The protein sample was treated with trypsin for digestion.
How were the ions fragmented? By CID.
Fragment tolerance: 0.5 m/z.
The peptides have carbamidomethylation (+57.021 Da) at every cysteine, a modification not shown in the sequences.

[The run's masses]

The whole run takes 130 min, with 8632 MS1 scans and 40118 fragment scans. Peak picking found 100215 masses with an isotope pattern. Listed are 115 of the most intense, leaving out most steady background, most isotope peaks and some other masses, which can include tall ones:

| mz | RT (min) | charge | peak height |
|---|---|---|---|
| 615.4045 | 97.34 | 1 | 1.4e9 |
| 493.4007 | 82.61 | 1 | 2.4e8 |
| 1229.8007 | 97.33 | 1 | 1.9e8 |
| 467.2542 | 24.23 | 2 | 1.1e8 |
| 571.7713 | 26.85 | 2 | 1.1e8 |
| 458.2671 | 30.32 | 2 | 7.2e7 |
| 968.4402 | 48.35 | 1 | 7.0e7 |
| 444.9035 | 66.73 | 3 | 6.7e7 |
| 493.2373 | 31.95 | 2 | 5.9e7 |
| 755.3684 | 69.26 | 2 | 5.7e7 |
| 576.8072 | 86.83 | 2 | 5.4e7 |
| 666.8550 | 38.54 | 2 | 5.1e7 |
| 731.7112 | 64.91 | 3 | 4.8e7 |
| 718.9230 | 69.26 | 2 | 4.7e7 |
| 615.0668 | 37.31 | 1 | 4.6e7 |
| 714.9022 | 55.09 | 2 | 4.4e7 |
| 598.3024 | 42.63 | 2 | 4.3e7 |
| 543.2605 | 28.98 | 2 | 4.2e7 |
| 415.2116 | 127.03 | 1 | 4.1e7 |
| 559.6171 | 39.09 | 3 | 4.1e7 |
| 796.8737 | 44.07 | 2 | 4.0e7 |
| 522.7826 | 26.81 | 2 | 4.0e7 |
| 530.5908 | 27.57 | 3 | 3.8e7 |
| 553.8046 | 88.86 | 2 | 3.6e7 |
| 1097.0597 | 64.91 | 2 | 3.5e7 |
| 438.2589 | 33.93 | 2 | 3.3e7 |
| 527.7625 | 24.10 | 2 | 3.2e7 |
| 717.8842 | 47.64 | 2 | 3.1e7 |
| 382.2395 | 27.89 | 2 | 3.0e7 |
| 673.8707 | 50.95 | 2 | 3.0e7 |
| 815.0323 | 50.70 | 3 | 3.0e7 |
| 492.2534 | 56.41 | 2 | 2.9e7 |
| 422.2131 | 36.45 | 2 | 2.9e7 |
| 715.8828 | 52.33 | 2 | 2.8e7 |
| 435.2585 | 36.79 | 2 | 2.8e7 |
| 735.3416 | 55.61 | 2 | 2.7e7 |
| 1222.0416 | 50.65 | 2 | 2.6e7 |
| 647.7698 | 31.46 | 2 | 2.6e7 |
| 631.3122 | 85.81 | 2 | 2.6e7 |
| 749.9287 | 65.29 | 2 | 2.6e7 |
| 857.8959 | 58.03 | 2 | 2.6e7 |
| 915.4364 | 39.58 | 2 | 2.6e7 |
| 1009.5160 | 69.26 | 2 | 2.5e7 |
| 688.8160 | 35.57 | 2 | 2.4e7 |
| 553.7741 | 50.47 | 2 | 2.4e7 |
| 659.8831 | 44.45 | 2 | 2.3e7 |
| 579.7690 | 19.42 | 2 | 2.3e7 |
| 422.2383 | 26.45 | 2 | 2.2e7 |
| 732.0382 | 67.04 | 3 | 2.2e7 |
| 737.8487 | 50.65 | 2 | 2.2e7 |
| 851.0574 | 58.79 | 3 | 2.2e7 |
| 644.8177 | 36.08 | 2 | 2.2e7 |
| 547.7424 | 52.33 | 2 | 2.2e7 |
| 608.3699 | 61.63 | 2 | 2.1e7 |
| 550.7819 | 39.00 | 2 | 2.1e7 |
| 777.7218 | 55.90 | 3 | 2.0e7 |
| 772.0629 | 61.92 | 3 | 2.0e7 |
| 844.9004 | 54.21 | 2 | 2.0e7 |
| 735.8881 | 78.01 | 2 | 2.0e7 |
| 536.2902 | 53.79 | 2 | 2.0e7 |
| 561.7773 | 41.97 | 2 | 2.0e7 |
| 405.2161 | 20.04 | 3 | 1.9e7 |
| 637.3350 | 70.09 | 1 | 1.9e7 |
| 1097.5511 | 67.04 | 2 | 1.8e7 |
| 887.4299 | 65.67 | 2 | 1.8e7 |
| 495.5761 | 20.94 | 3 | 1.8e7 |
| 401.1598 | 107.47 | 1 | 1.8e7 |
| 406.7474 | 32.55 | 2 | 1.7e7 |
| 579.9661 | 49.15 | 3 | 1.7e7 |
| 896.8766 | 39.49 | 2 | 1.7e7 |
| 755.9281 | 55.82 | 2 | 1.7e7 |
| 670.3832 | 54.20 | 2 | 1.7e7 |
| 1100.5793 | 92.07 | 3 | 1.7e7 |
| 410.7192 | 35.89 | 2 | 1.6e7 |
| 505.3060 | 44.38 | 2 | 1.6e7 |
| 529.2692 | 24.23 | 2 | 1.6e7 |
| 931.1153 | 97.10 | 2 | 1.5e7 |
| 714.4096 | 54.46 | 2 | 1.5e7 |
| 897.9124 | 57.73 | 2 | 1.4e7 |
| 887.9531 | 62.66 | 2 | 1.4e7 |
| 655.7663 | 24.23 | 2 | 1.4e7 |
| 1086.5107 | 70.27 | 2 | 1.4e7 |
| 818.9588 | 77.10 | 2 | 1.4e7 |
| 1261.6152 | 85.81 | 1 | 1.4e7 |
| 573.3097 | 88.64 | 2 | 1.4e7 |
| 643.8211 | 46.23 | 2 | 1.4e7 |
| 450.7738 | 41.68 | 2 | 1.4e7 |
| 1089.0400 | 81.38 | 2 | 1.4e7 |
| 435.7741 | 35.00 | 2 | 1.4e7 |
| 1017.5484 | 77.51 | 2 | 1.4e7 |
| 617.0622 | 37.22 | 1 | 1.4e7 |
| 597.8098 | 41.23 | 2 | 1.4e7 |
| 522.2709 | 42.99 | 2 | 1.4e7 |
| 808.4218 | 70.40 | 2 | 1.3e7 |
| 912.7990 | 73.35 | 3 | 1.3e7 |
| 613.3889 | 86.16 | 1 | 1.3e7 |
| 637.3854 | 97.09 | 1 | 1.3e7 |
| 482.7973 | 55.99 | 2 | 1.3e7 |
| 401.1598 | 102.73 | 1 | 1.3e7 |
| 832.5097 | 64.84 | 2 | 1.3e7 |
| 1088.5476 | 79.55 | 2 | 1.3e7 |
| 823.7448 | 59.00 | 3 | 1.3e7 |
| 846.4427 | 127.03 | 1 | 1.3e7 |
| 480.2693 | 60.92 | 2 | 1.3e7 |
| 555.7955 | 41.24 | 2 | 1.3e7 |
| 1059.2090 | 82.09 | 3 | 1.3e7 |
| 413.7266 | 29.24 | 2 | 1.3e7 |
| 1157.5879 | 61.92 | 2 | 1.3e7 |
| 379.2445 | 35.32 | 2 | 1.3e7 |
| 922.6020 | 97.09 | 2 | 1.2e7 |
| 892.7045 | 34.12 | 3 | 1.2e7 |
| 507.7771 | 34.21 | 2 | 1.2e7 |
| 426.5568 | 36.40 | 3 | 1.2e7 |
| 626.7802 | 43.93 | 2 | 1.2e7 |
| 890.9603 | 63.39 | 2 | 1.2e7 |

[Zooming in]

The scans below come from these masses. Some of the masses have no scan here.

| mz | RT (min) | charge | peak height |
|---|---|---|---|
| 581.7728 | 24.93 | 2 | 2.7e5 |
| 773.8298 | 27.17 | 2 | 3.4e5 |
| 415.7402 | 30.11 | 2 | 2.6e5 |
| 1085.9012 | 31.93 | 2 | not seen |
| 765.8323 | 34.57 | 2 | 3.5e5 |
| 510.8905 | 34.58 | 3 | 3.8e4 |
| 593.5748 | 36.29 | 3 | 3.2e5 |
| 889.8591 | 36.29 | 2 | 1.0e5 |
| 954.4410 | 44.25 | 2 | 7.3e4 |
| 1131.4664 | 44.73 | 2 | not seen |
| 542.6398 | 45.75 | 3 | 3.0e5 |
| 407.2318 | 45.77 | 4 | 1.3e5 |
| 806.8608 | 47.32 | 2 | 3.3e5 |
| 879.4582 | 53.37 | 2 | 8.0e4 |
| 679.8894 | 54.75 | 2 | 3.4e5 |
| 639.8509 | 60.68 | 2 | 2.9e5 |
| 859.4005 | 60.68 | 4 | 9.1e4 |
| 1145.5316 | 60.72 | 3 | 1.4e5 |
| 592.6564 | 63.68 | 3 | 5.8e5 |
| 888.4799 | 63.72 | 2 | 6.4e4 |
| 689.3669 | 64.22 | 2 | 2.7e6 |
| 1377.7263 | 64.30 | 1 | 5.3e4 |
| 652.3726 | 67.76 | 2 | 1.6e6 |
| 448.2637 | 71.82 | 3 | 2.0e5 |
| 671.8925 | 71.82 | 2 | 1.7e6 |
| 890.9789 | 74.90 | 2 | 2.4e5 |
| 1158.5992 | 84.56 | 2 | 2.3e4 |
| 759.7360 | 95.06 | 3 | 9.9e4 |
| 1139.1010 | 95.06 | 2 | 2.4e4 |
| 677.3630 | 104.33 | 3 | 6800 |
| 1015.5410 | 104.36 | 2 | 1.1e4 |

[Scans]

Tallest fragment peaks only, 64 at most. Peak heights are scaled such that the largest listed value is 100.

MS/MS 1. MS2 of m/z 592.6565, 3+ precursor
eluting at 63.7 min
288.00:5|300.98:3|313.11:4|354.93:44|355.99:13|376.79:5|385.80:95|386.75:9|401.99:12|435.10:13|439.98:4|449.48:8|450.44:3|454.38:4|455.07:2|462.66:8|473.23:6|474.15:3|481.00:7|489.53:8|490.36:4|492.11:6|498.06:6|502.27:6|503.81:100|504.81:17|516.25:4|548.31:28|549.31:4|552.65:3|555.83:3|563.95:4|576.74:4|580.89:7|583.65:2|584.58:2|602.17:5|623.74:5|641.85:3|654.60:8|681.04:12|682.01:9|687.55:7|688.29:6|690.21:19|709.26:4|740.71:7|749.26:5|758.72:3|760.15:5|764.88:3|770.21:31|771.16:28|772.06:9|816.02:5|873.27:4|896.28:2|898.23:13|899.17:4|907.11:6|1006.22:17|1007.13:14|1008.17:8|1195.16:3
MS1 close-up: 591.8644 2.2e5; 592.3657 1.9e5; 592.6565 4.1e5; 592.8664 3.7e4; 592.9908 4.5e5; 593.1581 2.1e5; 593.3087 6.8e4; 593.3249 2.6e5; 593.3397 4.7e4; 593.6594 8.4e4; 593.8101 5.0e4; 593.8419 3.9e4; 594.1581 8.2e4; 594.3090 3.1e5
Ion assignments:
y4 401.99
y6 +TV 602.17
y8 +PA 770.21
y8 2+ 385.80
y9 2+ +V 435.10
y11 2+ +PE 548.31
b4 455.07
b6 +LI 681.04
b8 +PE 907.11
b9 +V 1006.22
b9 2+ 503.81
b15 2+ 758.72
b7-H2O 760.15
b9 M+1 1007.13
Assignment: DDHSLIPEVPATVAAIK, near certain, 99%

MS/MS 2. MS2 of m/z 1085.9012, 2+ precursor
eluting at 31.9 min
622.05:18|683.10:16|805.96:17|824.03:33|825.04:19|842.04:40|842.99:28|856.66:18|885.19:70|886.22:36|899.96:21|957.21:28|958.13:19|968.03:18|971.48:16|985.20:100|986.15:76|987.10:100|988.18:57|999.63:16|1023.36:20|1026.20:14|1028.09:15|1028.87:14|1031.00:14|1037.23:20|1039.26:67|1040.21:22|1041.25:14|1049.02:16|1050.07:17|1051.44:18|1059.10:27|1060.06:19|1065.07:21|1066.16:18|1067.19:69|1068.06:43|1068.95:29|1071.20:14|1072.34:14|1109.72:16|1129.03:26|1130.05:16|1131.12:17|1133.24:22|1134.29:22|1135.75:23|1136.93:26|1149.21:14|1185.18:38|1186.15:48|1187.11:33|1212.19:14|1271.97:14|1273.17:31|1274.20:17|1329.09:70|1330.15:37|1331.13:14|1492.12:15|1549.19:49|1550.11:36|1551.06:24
Ion assignments:
y5 683.10
y7 +GC 899.96
y8 +G 957.21
y10 +GG 1071.20
y12 +GG 1185.18
y14 +GS 1329.09
y16 +GY 1549.19
y17 2+ +Y 856.66
y18 2+ +G 885.19
y21 2+ +GGD 999.63
b7 622.05
b9 +GY 842.04
b9-H2O 824.03
b11-H2O 968.03
y8 M+1 958.13
y14 M+1 1330.15
y16 M+1 1550.11
Assignment: DGGGDGYGYGSGGGGGGCYQCGR, near certain, 99%

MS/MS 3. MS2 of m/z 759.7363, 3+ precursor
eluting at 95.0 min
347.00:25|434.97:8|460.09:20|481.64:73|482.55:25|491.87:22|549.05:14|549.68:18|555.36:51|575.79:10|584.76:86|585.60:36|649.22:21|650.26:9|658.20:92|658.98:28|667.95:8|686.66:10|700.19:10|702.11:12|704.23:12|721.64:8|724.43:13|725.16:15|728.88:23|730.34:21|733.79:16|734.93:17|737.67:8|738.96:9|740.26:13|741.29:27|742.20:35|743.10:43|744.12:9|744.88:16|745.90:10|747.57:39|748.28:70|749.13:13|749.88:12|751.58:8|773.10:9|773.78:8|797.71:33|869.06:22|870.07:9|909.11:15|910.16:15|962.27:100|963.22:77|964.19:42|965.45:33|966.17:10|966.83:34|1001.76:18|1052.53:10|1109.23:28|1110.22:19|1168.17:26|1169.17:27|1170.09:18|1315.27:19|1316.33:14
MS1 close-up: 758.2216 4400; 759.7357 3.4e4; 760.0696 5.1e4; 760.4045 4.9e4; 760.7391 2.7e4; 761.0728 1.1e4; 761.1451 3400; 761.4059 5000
Ion assignments:
y3 +ATR 347.00
y4 +I 460.09
y6 +EL 702.11
y8 +PY 962.27
y8 2+ 481.64
y9 +F 1109.23
y9 2+ 555.36
y13 2+ 740.26
b7 869.06
b7 2+ 434.97
b9 2+ +LD 549.05
b10 +A 1168.17
b10 2+ 584.76
b11 +F 1315.27
b11 2+ 658.20
b15 2+ 909.11
b16 2+ +I 966.17
b17 2+ +A 1001.76
b5-NH3 667.95
b11-H2O 2+ 649.22
b7 M+1 870.07
y8 M+1 963.22
y9 M+1 1110.22
b11 M+1 1316.33
Assignment: QIEQWLALDAFPYELIATR, very likely, 90%

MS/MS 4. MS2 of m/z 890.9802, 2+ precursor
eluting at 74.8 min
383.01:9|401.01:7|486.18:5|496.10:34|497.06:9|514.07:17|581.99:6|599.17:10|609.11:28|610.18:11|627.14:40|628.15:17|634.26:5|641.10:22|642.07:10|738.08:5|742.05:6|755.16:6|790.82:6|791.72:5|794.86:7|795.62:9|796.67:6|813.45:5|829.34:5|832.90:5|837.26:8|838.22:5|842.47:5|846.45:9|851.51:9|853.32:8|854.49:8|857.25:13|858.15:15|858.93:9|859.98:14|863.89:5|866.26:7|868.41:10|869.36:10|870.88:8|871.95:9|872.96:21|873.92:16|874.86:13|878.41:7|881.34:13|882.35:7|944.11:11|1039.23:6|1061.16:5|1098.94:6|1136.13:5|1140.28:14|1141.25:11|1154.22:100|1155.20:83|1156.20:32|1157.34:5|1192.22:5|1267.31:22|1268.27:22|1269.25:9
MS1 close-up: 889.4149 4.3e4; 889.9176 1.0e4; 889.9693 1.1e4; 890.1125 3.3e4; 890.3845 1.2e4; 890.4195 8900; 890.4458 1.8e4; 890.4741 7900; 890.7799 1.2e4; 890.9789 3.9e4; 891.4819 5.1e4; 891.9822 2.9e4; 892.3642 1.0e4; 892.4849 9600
Ion assignments:
y6 641.10
y7 +T 742.05
y8 +D 857.25
y9 +S 944.11
y11 +PL 1154.22
y12 +L 1267.31
y12 2+ 634.26
y14 2+ +EI 755.16
y15 2+ +A 790.82
b4 401.01
b5 +I 514.07
b6 +L 627.14
b8 +PL 837.26
b11 +SDT 1140.28
b4-H2O 383.01
b5-H2O 496.10
b6-H2O 609.11
a5 486.18
a6 599.17
b5-H2O M+1 497.06
b6-H2O M+1 610.18
b6 M+1 628.15
y6 M+1 642.07
b8 M+1 838.22
b11 M+1 1141.25
y11 M+1 1155.20
y12 M+1 1268.27
Assignment: SLAEILPLSDTPGGPWK, near certain, 99%

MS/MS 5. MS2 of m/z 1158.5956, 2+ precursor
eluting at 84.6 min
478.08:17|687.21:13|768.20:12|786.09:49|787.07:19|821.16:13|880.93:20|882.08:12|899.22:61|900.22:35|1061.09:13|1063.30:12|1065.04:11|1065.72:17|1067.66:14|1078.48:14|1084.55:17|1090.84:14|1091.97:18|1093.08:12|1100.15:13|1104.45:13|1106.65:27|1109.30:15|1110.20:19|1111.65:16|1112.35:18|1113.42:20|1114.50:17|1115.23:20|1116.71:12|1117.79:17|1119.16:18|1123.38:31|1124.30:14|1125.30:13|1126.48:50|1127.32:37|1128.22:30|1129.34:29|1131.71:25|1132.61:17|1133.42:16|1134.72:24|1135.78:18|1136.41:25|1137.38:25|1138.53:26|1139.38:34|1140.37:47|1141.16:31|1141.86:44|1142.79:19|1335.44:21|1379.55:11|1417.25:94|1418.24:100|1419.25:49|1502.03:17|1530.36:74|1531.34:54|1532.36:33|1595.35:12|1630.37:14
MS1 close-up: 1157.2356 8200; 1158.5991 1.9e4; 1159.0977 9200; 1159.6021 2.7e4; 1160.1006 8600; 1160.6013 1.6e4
Ion assignments:
y4 478.08
y7 +VED 821.16
y10 +AVL 1104.45
y13 +PTD 1417.25
y14 +L 1530.36
b6 687.21
b7 +V 786.09
b8 +L 899.22
b7-H2O 768.20
b7 M+1 787.07
b8 M+1 900.22
y13 M+1 1418.24
y14 M+1 1531.34
Assignment: TDEDLLVLPTDAVLVEDPSFK, very likely, 90%

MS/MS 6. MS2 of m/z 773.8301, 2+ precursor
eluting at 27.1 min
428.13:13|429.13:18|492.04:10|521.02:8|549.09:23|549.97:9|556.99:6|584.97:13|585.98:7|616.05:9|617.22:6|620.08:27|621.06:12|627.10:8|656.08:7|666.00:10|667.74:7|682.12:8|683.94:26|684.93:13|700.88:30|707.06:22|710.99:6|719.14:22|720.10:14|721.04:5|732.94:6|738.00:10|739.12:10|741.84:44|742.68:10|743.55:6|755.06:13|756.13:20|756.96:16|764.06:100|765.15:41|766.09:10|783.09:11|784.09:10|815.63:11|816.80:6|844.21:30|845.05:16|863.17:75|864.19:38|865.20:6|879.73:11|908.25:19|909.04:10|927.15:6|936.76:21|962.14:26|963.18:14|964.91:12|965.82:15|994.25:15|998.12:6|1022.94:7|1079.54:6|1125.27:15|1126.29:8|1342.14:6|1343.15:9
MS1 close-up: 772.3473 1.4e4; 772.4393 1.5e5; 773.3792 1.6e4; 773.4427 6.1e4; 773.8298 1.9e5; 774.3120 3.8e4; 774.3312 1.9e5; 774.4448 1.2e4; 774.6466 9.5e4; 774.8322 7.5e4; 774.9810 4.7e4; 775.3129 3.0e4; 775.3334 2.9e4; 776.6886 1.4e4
Ion assignments:
y4 492.04
y5 +G 549.09
y6 +A 620.08
y7 +S 707.06
y8 +G 764.06
y9 +V 863.17
y10 +V 962.14
y11 +Y 1125.27
b5 584.97
b6 +V 683.94
b7 +V 783.09
b9 +GS 927.15
b10 +A 998.12
b6-H2O 666.00
a5 556.99
a6 656.08
a7 755.06
y5 M+1 549.97
y6 M+1 621.06
b6 M+1 684.93
y8 M+1 765.15
y9 M+1 864.19
y10 M+1 963.18
y11 M+1 1126.29
Assignment: GM(+15.99)GCYVVGSAGSEEK, near certain, 99%

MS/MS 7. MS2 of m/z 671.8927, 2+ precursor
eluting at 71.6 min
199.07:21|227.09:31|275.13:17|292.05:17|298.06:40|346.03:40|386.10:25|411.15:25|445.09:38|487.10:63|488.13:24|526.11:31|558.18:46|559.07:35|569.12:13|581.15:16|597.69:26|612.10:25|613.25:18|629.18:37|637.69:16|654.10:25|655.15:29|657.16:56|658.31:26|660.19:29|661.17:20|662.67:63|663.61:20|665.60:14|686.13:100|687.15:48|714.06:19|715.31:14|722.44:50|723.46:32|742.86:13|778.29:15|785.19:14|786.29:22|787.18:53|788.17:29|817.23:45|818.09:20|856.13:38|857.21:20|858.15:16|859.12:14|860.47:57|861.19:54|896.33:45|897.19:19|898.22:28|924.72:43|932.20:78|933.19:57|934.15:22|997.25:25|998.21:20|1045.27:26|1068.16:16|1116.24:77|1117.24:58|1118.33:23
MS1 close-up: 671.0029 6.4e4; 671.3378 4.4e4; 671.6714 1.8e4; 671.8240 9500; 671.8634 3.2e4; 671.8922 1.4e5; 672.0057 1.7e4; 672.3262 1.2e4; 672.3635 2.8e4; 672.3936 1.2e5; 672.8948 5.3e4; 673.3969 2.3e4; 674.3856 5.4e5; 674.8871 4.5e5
Ion assignments:
y4 346.03
y5 +V 445.09
y6 +L 558.18
y7 +A 629.18
y8 +G 686.13
y9 +M 817.23
y10 +D 932.20
y11 +L 1045.27
y12 +A 1116.24
b2 +LI 227.09
b3 +A 298.06
b4 +L 411.15
b5 +D 526.11
b6 +M 657.16
b7 +G 714.06
b8 +A 785.19
b9 +L 898.22
b10 +V 997.25
a2 199.07
precursor-H2O 2+ 662.67
b6 M+1 658.31
y8 M+1 687.15
y9 M+1 818.09
y10 M+1 933.19
b10 M+1 998.21
y12 M+1 1117.24
Assignment: LIALDMGALVAGAK, near certain, 99%

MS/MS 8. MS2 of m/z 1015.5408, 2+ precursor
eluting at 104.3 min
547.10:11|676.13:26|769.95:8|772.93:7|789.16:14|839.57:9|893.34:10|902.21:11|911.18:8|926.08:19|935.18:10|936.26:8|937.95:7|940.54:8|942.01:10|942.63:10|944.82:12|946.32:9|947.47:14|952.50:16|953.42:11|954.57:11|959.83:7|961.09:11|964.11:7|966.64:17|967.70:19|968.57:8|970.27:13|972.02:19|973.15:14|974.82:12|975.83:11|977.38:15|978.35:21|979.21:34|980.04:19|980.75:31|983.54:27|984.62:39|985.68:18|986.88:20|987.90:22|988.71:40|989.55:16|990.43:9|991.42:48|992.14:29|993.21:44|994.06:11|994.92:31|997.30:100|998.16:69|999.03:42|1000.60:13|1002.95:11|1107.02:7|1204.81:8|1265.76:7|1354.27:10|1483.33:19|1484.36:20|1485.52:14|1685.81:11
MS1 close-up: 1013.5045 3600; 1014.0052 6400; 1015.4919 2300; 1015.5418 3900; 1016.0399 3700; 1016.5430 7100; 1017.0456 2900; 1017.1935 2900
Ion assignments:
y6 676.13
y15 1685.81
y16 2+ +V 893.34
b6 547.10
b10-H2O 997.30
b10-H2O M+1 998.16
Assignment: TSGVSDPEELLLIMIDAVK, very likely, 90%

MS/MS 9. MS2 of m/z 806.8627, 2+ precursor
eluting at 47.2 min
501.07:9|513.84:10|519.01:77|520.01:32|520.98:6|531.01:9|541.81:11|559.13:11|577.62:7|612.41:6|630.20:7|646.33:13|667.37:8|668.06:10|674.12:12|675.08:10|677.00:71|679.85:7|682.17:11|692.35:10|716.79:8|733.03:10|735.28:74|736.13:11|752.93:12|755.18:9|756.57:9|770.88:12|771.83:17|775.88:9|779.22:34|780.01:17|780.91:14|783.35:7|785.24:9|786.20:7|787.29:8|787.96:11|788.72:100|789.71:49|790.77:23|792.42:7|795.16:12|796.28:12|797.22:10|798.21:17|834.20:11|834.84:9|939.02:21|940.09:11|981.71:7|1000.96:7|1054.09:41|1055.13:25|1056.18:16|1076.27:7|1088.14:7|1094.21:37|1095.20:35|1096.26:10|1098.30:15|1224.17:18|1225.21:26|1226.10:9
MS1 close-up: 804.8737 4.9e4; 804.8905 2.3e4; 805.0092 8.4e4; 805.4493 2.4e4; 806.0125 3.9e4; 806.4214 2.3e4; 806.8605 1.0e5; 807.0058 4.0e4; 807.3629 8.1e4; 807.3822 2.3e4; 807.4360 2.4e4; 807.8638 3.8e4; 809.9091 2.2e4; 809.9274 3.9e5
Ion assignments:
y4 519.01
y5 +Y 682.17
y6 +P 779.22
y7 +C 939.02
y8 +D 1054.09
y10 +GI 1224.17
y10 2+ 612.41
y11 2+ +Q 677.00
b5 559.13
b6 +D 674.12
b7 +C 834.20
b9 +PY 1094.21
b9-H2O 1076.27
a5 531.01
y4 M+1 520.01
y7 M+1 940.09
y8 M+1 1055.13
Assignment: IFQGIDCPYPCDK, near certain, 99%

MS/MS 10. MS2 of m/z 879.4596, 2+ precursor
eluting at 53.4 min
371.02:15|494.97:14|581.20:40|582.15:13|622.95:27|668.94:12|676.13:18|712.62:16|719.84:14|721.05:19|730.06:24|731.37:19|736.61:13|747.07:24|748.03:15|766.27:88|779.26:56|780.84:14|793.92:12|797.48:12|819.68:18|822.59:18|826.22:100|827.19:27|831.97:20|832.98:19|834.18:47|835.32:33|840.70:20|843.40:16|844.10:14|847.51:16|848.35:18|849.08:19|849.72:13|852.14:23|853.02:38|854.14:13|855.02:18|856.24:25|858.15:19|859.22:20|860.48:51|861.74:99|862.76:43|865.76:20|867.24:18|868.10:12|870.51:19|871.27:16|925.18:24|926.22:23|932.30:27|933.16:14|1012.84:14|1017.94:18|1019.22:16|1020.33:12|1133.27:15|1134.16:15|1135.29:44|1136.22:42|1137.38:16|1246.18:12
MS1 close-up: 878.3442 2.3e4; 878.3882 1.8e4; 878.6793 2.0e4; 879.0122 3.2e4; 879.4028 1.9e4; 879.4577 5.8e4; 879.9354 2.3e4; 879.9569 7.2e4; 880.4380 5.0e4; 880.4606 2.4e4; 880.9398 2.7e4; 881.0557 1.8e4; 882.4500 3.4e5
Ion assignments:
y3 +PVR 371.02
y5 +PL 581.20
y8 +SSA 826.22
y9 +V 925.18
y11 +PL 1135.29
b4 494.97
b5 +Q 622.95
b8 +PLV 932.30
b9 +S 1019.22
precursor-H2O 2+ 870.51
y5 M+1 582.15
y8 M+1 827.19
b8 M+1 933.16
b9 M+1 1020.33
Assignment: YSDEQPLVSSAPLPVR, near certain, 98%

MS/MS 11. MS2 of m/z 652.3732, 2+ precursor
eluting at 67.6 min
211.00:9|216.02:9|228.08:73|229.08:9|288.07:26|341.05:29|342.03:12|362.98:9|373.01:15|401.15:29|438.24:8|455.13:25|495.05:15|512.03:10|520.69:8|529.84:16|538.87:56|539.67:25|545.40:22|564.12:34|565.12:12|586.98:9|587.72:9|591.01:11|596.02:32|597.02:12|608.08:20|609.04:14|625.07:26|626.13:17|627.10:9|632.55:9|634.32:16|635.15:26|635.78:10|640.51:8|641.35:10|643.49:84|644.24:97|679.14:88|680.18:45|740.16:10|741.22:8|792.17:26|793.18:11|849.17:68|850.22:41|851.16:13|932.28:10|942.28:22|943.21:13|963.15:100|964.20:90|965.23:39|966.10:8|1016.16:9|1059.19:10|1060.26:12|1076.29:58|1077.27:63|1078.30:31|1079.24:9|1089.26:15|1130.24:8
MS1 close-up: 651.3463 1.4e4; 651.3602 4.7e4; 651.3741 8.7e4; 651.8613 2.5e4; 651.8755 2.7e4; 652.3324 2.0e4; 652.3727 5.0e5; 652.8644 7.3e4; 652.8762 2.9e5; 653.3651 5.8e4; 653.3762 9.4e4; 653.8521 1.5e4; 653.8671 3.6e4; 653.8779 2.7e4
Ion assignments:
y2 +LR 288.07
y3 +I 401.15
y4 +Y 564.12
y5 +D 679.14
y6 +I 792.17
y7 +G 849.17
y8 +N 963.15
y9 +I 1076.29
y9 2+ 538.87
y10 2+ +N 596.02
b2 +IN 228.08
b3 +I 341.05
b4 +N 455.13
b5 +G 512.03
b6 +I 625.07
b7 +D 740.16
b9 +YI 1016.16
b2-NH3 211.00
b4-NH3 438.24
b5-NH3 495.05
b6-NH3 608.08
precursor-H2O 2+ 643.49
y4 M+1 565.12
y5 M+1 680.18
y6 M+1 793.18
y7 M+1 850.22
Assignment: ININGIDYILR, near certain, 99%

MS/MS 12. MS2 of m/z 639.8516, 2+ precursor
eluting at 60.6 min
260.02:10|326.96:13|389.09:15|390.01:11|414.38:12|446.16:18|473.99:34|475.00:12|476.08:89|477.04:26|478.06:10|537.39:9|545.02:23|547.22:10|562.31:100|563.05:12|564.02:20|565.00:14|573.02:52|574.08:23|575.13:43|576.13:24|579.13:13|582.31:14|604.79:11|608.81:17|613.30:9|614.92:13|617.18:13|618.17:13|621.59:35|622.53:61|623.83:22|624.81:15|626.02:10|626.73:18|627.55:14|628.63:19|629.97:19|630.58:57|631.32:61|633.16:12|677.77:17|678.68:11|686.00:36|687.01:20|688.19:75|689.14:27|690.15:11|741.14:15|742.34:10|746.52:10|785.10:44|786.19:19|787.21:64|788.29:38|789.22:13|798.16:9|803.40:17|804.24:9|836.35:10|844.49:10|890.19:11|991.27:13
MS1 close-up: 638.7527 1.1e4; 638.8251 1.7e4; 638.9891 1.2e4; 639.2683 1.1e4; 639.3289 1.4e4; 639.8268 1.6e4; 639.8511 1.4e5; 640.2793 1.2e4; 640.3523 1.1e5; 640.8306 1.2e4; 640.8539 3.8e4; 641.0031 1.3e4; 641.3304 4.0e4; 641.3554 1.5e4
Ion assignments:
y3 +ELK 389.09
y4 +S 476.08
y5 +V 575.13
y6 +L 688.19
y7 +V 787.21
y9 +GF 991.27
b8 803.40
b9 +S 890.19
b4-H2O 326.96
b5-H2O 473.99
b6-H2O 573.02
y2 or a3 260.02
precursor-H2O 2+ 630.58
b5-H2O M+1 475.00
y4 M+1 477.04
b6-H2O M+1 574.08
y6 M+1 689.14
y7 M+1 788.29
b8 M+1 804.24
Assignment: EGTGFVLVSELK, near certain, 99%

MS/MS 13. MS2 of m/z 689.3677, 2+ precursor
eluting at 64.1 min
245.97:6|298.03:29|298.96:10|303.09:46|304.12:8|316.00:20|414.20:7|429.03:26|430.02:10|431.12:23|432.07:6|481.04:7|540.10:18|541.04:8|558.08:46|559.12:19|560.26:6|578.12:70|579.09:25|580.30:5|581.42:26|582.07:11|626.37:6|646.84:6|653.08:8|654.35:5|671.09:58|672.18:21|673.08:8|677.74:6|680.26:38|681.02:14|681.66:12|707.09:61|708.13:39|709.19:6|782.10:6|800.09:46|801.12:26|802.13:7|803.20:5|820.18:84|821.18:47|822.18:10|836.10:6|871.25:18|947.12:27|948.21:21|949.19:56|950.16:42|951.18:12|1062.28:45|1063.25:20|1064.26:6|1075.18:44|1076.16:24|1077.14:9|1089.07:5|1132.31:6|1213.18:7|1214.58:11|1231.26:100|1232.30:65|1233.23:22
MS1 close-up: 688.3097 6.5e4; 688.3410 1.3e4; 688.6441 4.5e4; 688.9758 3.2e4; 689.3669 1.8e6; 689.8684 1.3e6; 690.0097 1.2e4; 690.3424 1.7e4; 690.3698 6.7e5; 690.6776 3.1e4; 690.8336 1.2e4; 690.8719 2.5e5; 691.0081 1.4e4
Ion assignments:
y2 +VK 245.97
y3 +G 303.09
y4 +Q 431.12
y5 +F 578.12
y6 +E 707.09
y7 +L 820.18
y8 +E 949.19
y9 +L 1062.28
y10 2+ +V 581.42
b3 +DTV 316.00
b4 +L 429.03
b5 +E 558.08
b6 +L 671.09
b7 +E 800.09
b8 +F 947.12
b9 +Q 1075.18
b10 +G 1132.31
b11 +V 1231.26
b3-H2O 298.03
b5-H2O 540.10
b6-H2O 653.08
b7-H2O 782.10
b11-H2O 1213.18
precursor-H2O 2+ 680.26
b4 M+1 430.02
y4 M+1 432.07
b5-H2O M+1 541.04
b5 M+1 559.12
y5 M+1 579.09
b6 M+1 672.18
b7 M+1 801.12
y7 M+1 821.18
b8 M+1 948.21
y8 M+1 950.16
y9 M+1 1063.25
b9 M+1 1076.16
b11 M+1 1232.30
Assignment: DTVLELEFQGVK, near certain, 99%

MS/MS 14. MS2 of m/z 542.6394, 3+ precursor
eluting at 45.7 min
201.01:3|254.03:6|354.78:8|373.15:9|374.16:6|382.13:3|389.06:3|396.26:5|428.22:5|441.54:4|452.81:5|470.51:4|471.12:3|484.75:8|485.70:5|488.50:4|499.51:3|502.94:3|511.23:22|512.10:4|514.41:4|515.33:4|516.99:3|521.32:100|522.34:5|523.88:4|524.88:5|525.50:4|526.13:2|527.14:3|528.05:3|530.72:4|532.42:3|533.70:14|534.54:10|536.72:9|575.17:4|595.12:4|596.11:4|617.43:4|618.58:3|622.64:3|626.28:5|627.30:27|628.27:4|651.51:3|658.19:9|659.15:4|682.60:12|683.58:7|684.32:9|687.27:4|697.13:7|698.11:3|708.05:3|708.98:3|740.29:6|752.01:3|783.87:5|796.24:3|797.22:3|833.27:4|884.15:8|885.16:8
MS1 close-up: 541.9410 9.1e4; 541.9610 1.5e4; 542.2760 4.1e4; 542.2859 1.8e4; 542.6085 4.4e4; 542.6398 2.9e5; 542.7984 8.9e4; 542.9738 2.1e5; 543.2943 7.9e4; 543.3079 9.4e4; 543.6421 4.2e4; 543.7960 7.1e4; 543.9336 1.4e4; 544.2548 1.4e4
Ion assignments:
y3 +LLK 373.15
y6 +LGD 658.19
b2 +RP 254.03
b3 +K 382.13
b9 2+ 484.75
b12 2+ +LGD 627.30
b13 2+ +L 684.32
y6 M+1 659.15
Assignment: RPKPGGDM(+15.99)ILGDLLK, near certain, 99%

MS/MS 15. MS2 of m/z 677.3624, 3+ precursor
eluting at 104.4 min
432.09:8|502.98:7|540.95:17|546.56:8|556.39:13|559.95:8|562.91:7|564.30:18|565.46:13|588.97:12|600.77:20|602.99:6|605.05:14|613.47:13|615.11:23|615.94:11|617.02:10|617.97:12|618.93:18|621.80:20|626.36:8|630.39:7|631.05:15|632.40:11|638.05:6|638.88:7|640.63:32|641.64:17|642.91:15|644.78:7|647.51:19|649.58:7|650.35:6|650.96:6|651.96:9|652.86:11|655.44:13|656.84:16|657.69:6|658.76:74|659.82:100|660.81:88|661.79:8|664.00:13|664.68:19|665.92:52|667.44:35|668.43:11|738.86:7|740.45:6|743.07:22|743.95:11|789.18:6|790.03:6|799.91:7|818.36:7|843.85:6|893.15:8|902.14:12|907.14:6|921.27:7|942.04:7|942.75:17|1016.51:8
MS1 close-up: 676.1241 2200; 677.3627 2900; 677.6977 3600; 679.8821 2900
Ion assignments:
b18 2+ 942.75
b7-H2O 626.36
Assignment: TSGVSDPEELLLIMIDAVK, very likely, 90%

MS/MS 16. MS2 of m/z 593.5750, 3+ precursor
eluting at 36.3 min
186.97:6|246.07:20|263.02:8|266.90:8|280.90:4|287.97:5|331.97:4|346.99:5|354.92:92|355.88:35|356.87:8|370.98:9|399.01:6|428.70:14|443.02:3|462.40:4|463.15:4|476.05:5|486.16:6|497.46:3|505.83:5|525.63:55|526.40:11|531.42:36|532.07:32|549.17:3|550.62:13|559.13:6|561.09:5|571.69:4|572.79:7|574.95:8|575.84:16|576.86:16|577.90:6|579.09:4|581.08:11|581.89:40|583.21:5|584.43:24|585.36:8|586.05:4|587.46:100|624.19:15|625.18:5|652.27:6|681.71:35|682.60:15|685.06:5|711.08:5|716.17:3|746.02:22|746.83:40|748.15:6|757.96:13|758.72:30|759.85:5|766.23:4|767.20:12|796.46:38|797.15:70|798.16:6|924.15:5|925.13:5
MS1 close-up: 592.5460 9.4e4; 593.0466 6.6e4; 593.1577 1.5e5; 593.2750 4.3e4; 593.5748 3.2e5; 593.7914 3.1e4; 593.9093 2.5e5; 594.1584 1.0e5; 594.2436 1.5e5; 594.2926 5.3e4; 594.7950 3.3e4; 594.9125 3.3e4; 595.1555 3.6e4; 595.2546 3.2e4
Ion assignments:
y2 +AR 246.07
y8 2+ 428.70
y9 2+ +D 486.16
y10 2+ +E 550.62
y11 2+ +F 624.19
y12 2+ +D 681.71
y14 2+ +TE 797.15
b2 +DA 186.97
b5 +TED 532.07
b8 2+ +FED 462.40
b12 2+ 652.27
b14 2+ +DD 767.20
b10-H2O 2+ 531.42
Assignment: DATEDFEDVGHSDDAR, near certain, 99%

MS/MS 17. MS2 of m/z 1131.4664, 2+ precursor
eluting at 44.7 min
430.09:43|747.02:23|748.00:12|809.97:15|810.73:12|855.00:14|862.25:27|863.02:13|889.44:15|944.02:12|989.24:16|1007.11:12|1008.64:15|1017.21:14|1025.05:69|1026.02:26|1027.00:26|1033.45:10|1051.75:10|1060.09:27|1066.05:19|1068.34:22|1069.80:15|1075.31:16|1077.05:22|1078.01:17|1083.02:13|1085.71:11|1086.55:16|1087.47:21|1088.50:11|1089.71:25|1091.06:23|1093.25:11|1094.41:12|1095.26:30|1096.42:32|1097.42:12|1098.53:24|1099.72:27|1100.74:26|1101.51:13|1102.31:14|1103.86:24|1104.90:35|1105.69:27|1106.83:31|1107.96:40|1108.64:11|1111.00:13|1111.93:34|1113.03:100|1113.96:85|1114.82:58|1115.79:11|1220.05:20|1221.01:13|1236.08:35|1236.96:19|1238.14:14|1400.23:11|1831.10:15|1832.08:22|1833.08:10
Ion assignments:
y4 430.09
y7 +SDD 747.02
y8 +D 862.25
y9 +Y 1025.05
y17 2+ 1017.21
b8 1066.05
b10 +AV 1236.08
y9-H2O 1007.11
y7 M+1 748.00
y9 M+1 1026.02
b10 M+1 1236.96
Assignment: LNQDFCQCAVYDSDDPSAR via the M+1 peak, long shot, 35%

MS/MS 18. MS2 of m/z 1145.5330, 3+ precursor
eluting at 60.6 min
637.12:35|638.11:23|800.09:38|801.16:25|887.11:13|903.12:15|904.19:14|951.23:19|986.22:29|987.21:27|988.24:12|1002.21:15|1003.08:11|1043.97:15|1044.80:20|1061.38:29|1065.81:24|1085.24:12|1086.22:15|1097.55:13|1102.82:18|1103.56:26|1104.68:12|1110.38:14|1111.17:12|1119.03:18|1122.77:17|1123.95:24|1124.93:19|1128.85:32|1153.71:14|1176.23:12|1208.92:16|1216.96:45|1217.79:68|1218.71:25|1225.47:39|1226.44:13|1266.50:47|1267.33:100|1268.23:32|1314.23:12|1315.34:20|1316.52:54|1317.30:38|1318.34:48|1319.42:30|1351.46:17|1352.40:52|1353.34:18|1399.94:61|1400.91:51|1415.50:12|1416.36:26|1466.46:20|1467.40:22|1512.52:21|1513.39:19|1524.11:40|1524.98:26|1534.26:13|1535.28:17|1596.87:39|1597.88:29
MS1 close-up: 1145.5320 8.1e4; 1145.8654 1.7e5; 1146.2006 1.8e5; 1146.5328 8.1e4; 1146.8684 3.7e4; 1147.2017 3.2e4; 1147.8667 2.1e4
Ion assignments:
y6 637.12
y7 +Y 800.09
y8 +W 986.22
y9 +V 1085.24
y20 2+ 1043.97
y21 2+ +C 1123.95
y23 2+ +EG 1216.96
y24 2+ +V 1266.50
y25 2+ +V 1316.52
y26 2+ +A 1351.46
y27 2+ +Q 1415.50
y28 2+ +T 1466.46
y29 2+ +D 1524.11
y30 2+ +M(+15.99) 1596.87
y31 3+ +I 1102.82
b9 903.12
b10 +V 1002.21
b19 2+ 951.23
b25 2+ 1225.47
b26 2+ +W 1318.34
b27 2+ +Y 1399.94
y7 M+1 801.16
b10 M+1 1003.08
Assignment: GAIM(+15.99)DTQAVVEGCSSGHIAGYGGDVWYPQPAPK, near certain, 99%

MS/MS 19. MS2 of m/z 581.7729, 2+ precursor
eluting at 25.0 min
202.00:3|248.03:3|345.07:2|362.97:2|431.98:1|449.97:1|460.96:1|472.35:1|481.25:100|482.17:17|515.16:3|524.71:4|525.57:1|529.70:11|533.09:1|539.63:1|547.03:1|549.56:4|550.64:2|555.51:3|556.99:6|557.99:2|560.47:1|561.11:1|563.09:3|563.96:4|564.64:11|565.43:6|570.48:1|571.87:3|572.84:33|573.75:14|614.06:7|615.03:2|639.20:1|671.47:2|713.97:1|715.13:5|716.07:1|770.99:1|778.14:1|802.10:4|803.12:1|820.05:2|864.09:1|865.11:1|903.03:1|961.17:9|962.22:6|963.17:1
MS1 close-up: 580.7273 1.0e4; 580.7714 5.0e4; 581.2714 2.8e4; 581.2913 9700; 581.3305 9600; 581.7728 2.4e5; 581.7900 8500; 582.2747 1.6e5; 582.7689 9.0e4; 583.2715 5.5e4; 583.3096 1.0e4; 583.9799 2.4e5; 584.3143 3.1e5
Ion assignments:
y2 +TK 248.03
y3 +D 362.97
y8 961.17
y8 2+ 481.25
y9 2+ +S 524.71
b2 +NS 202.00
precursor-H2O 2+ 572.84
y8 M+1 962.22
Assignment: NSPPEFQDTK, very likely, 95%

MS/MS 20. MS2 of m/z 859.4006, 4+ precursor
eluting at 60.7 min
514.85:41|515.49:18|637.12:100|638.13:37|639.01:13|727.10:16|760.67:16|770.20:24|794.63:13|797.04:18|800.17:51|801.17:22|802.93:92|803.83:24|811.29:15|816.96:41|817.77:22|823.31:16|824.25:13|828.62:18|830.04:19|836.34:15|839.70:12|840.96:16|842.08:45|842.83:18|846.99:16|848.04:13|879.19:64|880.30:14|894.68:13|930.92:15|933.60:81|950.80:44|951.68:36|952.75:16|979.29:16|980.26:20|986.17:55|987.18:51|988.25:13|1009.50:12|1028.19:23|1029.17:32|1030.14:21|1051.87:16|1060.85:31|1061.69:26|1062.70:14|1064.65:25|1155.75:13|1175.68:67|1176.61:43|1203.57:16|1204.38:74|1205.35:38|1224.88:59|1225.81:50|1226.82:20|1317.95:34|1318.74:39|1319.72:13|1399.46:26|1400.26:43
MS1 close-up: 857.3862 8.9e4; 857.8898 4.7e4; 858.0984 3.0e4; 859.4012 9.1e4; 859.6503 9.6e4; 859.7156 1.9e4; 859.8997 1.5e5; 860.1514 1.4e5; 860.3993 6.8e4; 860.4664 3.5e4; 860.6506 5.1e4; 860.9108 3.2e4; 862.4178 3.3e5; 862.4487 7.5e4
Same neutral mass as scan 18, in a different charge state and at about the same time. Recurring here: scan 18's b19 2+, b26 2+, b27 2+, y6, y7 and y8.
Ion assignments:
y6 637.12
y7 +Y 800.17
y8 +W 986.17
b19 2+ 950.80
b20 2+ +G 979.29
b21 2+ +Y 1060.85
b24 2+ +GGD 1175.68
b25 2+ +V 1224.88
b26 2+ +W 1317.95
b27 2+ +Y 1399.46
b21-H2O 2+ 1051.87
y6 M+1 638.13
y7 M+1 801.17
Assignment: GAIM(+15.99)DTQAVVEGCSSGHIAGYGGDVWYPQPAPK, very likely, 90%

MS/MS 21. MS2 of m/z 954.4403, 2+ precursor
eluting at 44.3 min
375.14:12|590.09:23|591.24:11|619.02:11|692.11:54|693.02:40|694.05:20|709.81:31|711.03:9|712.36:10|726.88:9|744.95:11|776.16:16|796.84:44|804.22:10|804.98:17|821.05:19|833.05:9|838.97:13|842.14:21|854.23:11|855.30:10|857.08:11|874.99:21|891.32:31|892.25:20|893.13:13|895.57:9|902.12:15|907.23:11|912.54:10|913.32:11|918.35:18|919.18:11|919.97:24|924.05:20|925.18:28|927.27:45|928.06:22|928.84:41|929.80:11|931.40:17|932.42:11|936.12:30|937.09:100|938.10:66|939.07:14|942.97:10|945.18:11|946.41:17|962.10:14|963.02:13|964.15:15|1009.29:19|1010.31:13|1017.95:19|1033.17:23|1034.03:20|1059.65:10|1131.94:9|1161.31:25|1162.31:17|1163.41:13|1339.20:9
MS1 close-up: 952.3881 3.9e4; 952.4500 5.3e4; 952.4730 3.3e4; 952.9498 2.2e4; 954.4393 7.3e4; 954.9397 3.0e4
Ion assignments:
y3 +SIR 375.14
y5 +SQ 590.09
y6 +W 776.16
y7 +D 891.32
y8 +A 962.10
y9 +A 1033.17
y11 +GA 1161.31
y13 2+ +QE 709.81
y16 2+ +TTS 854.23
b8 804.22
b9 +A 874.99
b9-H2O 857.08
y5 M+1 591.24
y7 M+1 892.25
y11 M+1 1162.31
Assignment: EATTSQEGAAADWSQSIR, near certain, 99%

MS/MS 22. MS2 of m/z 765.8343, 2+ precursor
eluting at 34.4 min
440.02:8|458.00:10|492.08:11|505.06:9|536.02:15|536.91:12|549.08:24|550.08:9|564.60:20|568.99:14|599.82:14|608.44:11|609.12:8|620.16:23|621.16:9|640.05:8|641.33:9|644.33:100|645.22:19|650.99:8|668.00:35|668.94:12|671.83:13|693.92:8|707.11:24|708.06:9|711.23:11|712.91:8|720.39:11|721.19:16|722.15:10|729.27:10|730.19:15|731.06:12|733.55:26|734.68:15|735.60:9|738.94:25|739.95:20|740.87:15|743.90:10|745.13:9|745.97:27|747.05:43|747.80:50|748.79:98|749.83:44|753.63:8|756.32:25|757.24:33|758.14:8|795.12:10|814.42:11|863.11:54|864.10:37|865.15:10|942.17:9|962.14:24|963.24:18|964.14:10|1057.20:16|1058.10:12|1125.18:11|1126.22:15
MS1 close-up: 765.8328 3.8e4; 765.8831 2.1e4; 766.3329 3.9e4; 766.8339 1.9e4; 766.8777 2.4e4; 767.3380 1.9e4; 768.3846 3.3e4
Relative to scan 6, this peptide measures about 15.99 Da lighter. The peaks in common include that scan's y4, y5, y6, y7, y9, y10 and y11. Moved by the same mass: that scan's b5 to 568.99, b6 to 668.00.
Ion assignments:
y4 492.08
y5 +G 549.08
y6 +A 620.16
y7 +S 707.11
y9 +VG 863.11
y10 +V 962.14
y11 +Y 1125.18
y13 2+ +GC 671.83
b5 568.99
b6 +V 668.00
b12 1126.22
b6-NH3 650.99
a6 640.05
y5 M+1 550.08
y6 M+1 621.16
b6 M+1 668.94
y7 M+1 708.06
y9 M+1 864.10
y10 M+1 963.24
Assignment: GMGCYVVGSAGSEEK, near certain, 99%

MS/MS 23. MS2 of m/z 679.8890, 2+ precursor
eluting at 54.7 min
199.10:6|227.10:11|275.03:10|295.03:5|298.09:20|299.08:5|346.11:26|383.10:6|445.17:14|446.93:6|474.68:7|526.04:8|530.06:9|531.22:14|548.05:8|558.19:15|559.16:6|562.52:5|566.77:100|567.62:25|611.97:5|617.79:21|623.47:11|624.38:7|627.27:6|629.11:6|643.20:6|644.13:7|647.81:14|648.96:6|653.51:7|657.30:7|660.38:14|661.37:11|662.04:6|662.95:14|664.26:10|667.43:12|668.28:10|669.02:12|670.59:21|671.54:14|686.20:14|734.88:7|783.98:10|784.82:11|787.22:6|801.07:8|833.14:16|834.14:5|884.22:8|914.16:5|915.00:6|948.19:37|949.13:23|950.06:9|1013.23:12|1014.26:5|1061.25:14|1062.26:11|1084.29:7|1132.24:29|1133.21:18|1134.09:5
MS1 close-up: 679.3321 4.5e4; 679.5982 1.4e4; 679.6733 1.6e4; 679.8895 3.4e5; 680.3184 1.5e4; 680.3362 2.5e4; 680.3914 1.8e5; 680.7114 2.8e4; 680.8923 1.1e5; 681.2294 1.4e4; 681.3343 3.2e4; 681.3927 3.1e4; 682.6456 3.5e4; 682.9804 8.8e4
Relative to scan 7, this peptide measures about 15.99 Da heavier. Recurring here: that scan's b2, b3, b5, y4, y5, y6, y7 and y8. Moved by the same mass: that scan's b8 to 801.07, b9 to 914.16, b10 to 1013.23, y9 to 833.14, y10 to 948.19.
Ion assignments:
y3 +GAK 275.03
y4 +A 346.11
y5 +V 445.17
y6 +L 558.19
y7 +A 629.11
y8 +G 686.20
y9 +M(+15.99) 833.14
y10 +D 948.19
y10 2+ 474.68
y11 +L 1061.25
y11 2+ 531.22
y12 +A 1132.24
y12 2+ 566.77
y13 2+ +I 623.47
b2 +LI 227.10
b3 +A 298.09
b5 +LD 526.04
b8 +M(+15.99)GA 801.07
b9 +L 914.16
b10 +V 1013.23
b11 +A 1084.29
a2 199.10
a4 383.10
precursor-H2O 2+ 670.59
y6 M+1 559.16
y9 M+1 834.14
y10 M+1 949.13
b10 M+1 1014.26
y11 M+1 1062.26
y12 M+1 1133.21
Assignment: LIALDM(+15.99)GALVAGAK, near certain, 99%

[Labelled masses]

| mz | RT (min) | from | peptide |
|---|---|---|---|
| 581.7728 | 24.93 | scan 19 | NSPPEFQDTK |
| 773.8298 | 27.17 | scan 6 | GM(+15.99)GCYVVGSAGSEEK |
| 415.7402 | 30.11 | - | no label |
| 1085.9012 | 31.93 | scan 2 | DGGGDGYGYGSGGGGGGCYQCGR |
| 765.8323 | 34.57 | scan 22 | GMGCYVVGSAGSEEK |
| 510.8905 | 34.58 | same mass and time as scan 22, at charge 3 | GMGCYVVGSAGSEEK |
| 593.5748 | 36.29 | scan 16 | DATEDFEDVGHSDDAR |
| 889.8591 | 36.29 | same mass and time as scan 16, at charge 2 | DATEDFEDVGHSDDAR |
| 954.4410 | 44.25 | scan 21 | EATTSQEGAAADWSQSIR |
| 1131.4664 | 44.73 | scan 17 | LNQDFCQCAVYDSDDPSAR via the M+1 peak (only a guess) |
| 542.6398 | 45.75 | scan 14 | RPKPGGDM(+15.99)ILGDLLK |
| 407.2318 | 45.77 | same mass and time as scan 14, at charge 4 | RPKPGGDM(+15.99)ILGDLLK |
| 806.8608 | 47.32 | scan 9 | IFQGIDCPYPCDK |
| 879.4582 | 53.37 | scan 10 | YSDEQPLVSSAPLPVR |
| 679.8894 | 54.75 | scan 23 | LIALDM(+15.99)GALVAGAK |
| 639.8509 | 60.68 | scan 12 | EGTGFVLVSELK |
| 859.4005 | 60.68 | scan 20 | GAIM(+15.99)DTQAVVEGCSSGHIAGYGGDVWYPQPAPK |
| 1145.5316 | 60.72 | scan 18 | GAIM(+15.99)DTQAVVEGCSSGHIAGYGGDVWYPQPAPK |
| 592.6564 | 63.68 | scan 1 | DDHSLIPEVPATVAAIK |
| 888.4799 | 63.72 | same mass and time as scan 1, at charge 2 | DDHSLIPEVPATVAAIK |
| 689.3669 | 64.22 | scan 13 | DTVLELEFQGVK |
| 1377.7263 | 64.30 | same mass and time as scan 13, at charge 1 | DTVLELEFQGVK |
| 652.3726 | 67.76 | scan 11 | ININGIDYILR |
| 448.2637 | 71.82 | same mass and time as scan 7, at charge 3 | LIALDMGALVAGAK |
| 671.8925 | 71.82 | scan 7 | LIALDMGALVAGAK |
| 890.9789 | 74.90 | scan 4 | SLAEILPLSDTPGGPWK |
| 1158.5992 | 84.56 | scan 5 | TDEDLLVLPTDAVLVEDPSFK |
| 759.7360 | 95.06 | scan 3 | QIEQWLALDAFPYELIATR |
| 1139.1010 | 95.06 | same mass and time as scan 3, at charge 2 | QIEQWLALDAFPYELIATR |
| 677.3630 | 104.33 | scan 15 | TSGVSDPEELLLIMIDAVK |
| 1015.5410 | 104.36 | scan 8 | TSGVSDPEELLLIMIDAVK |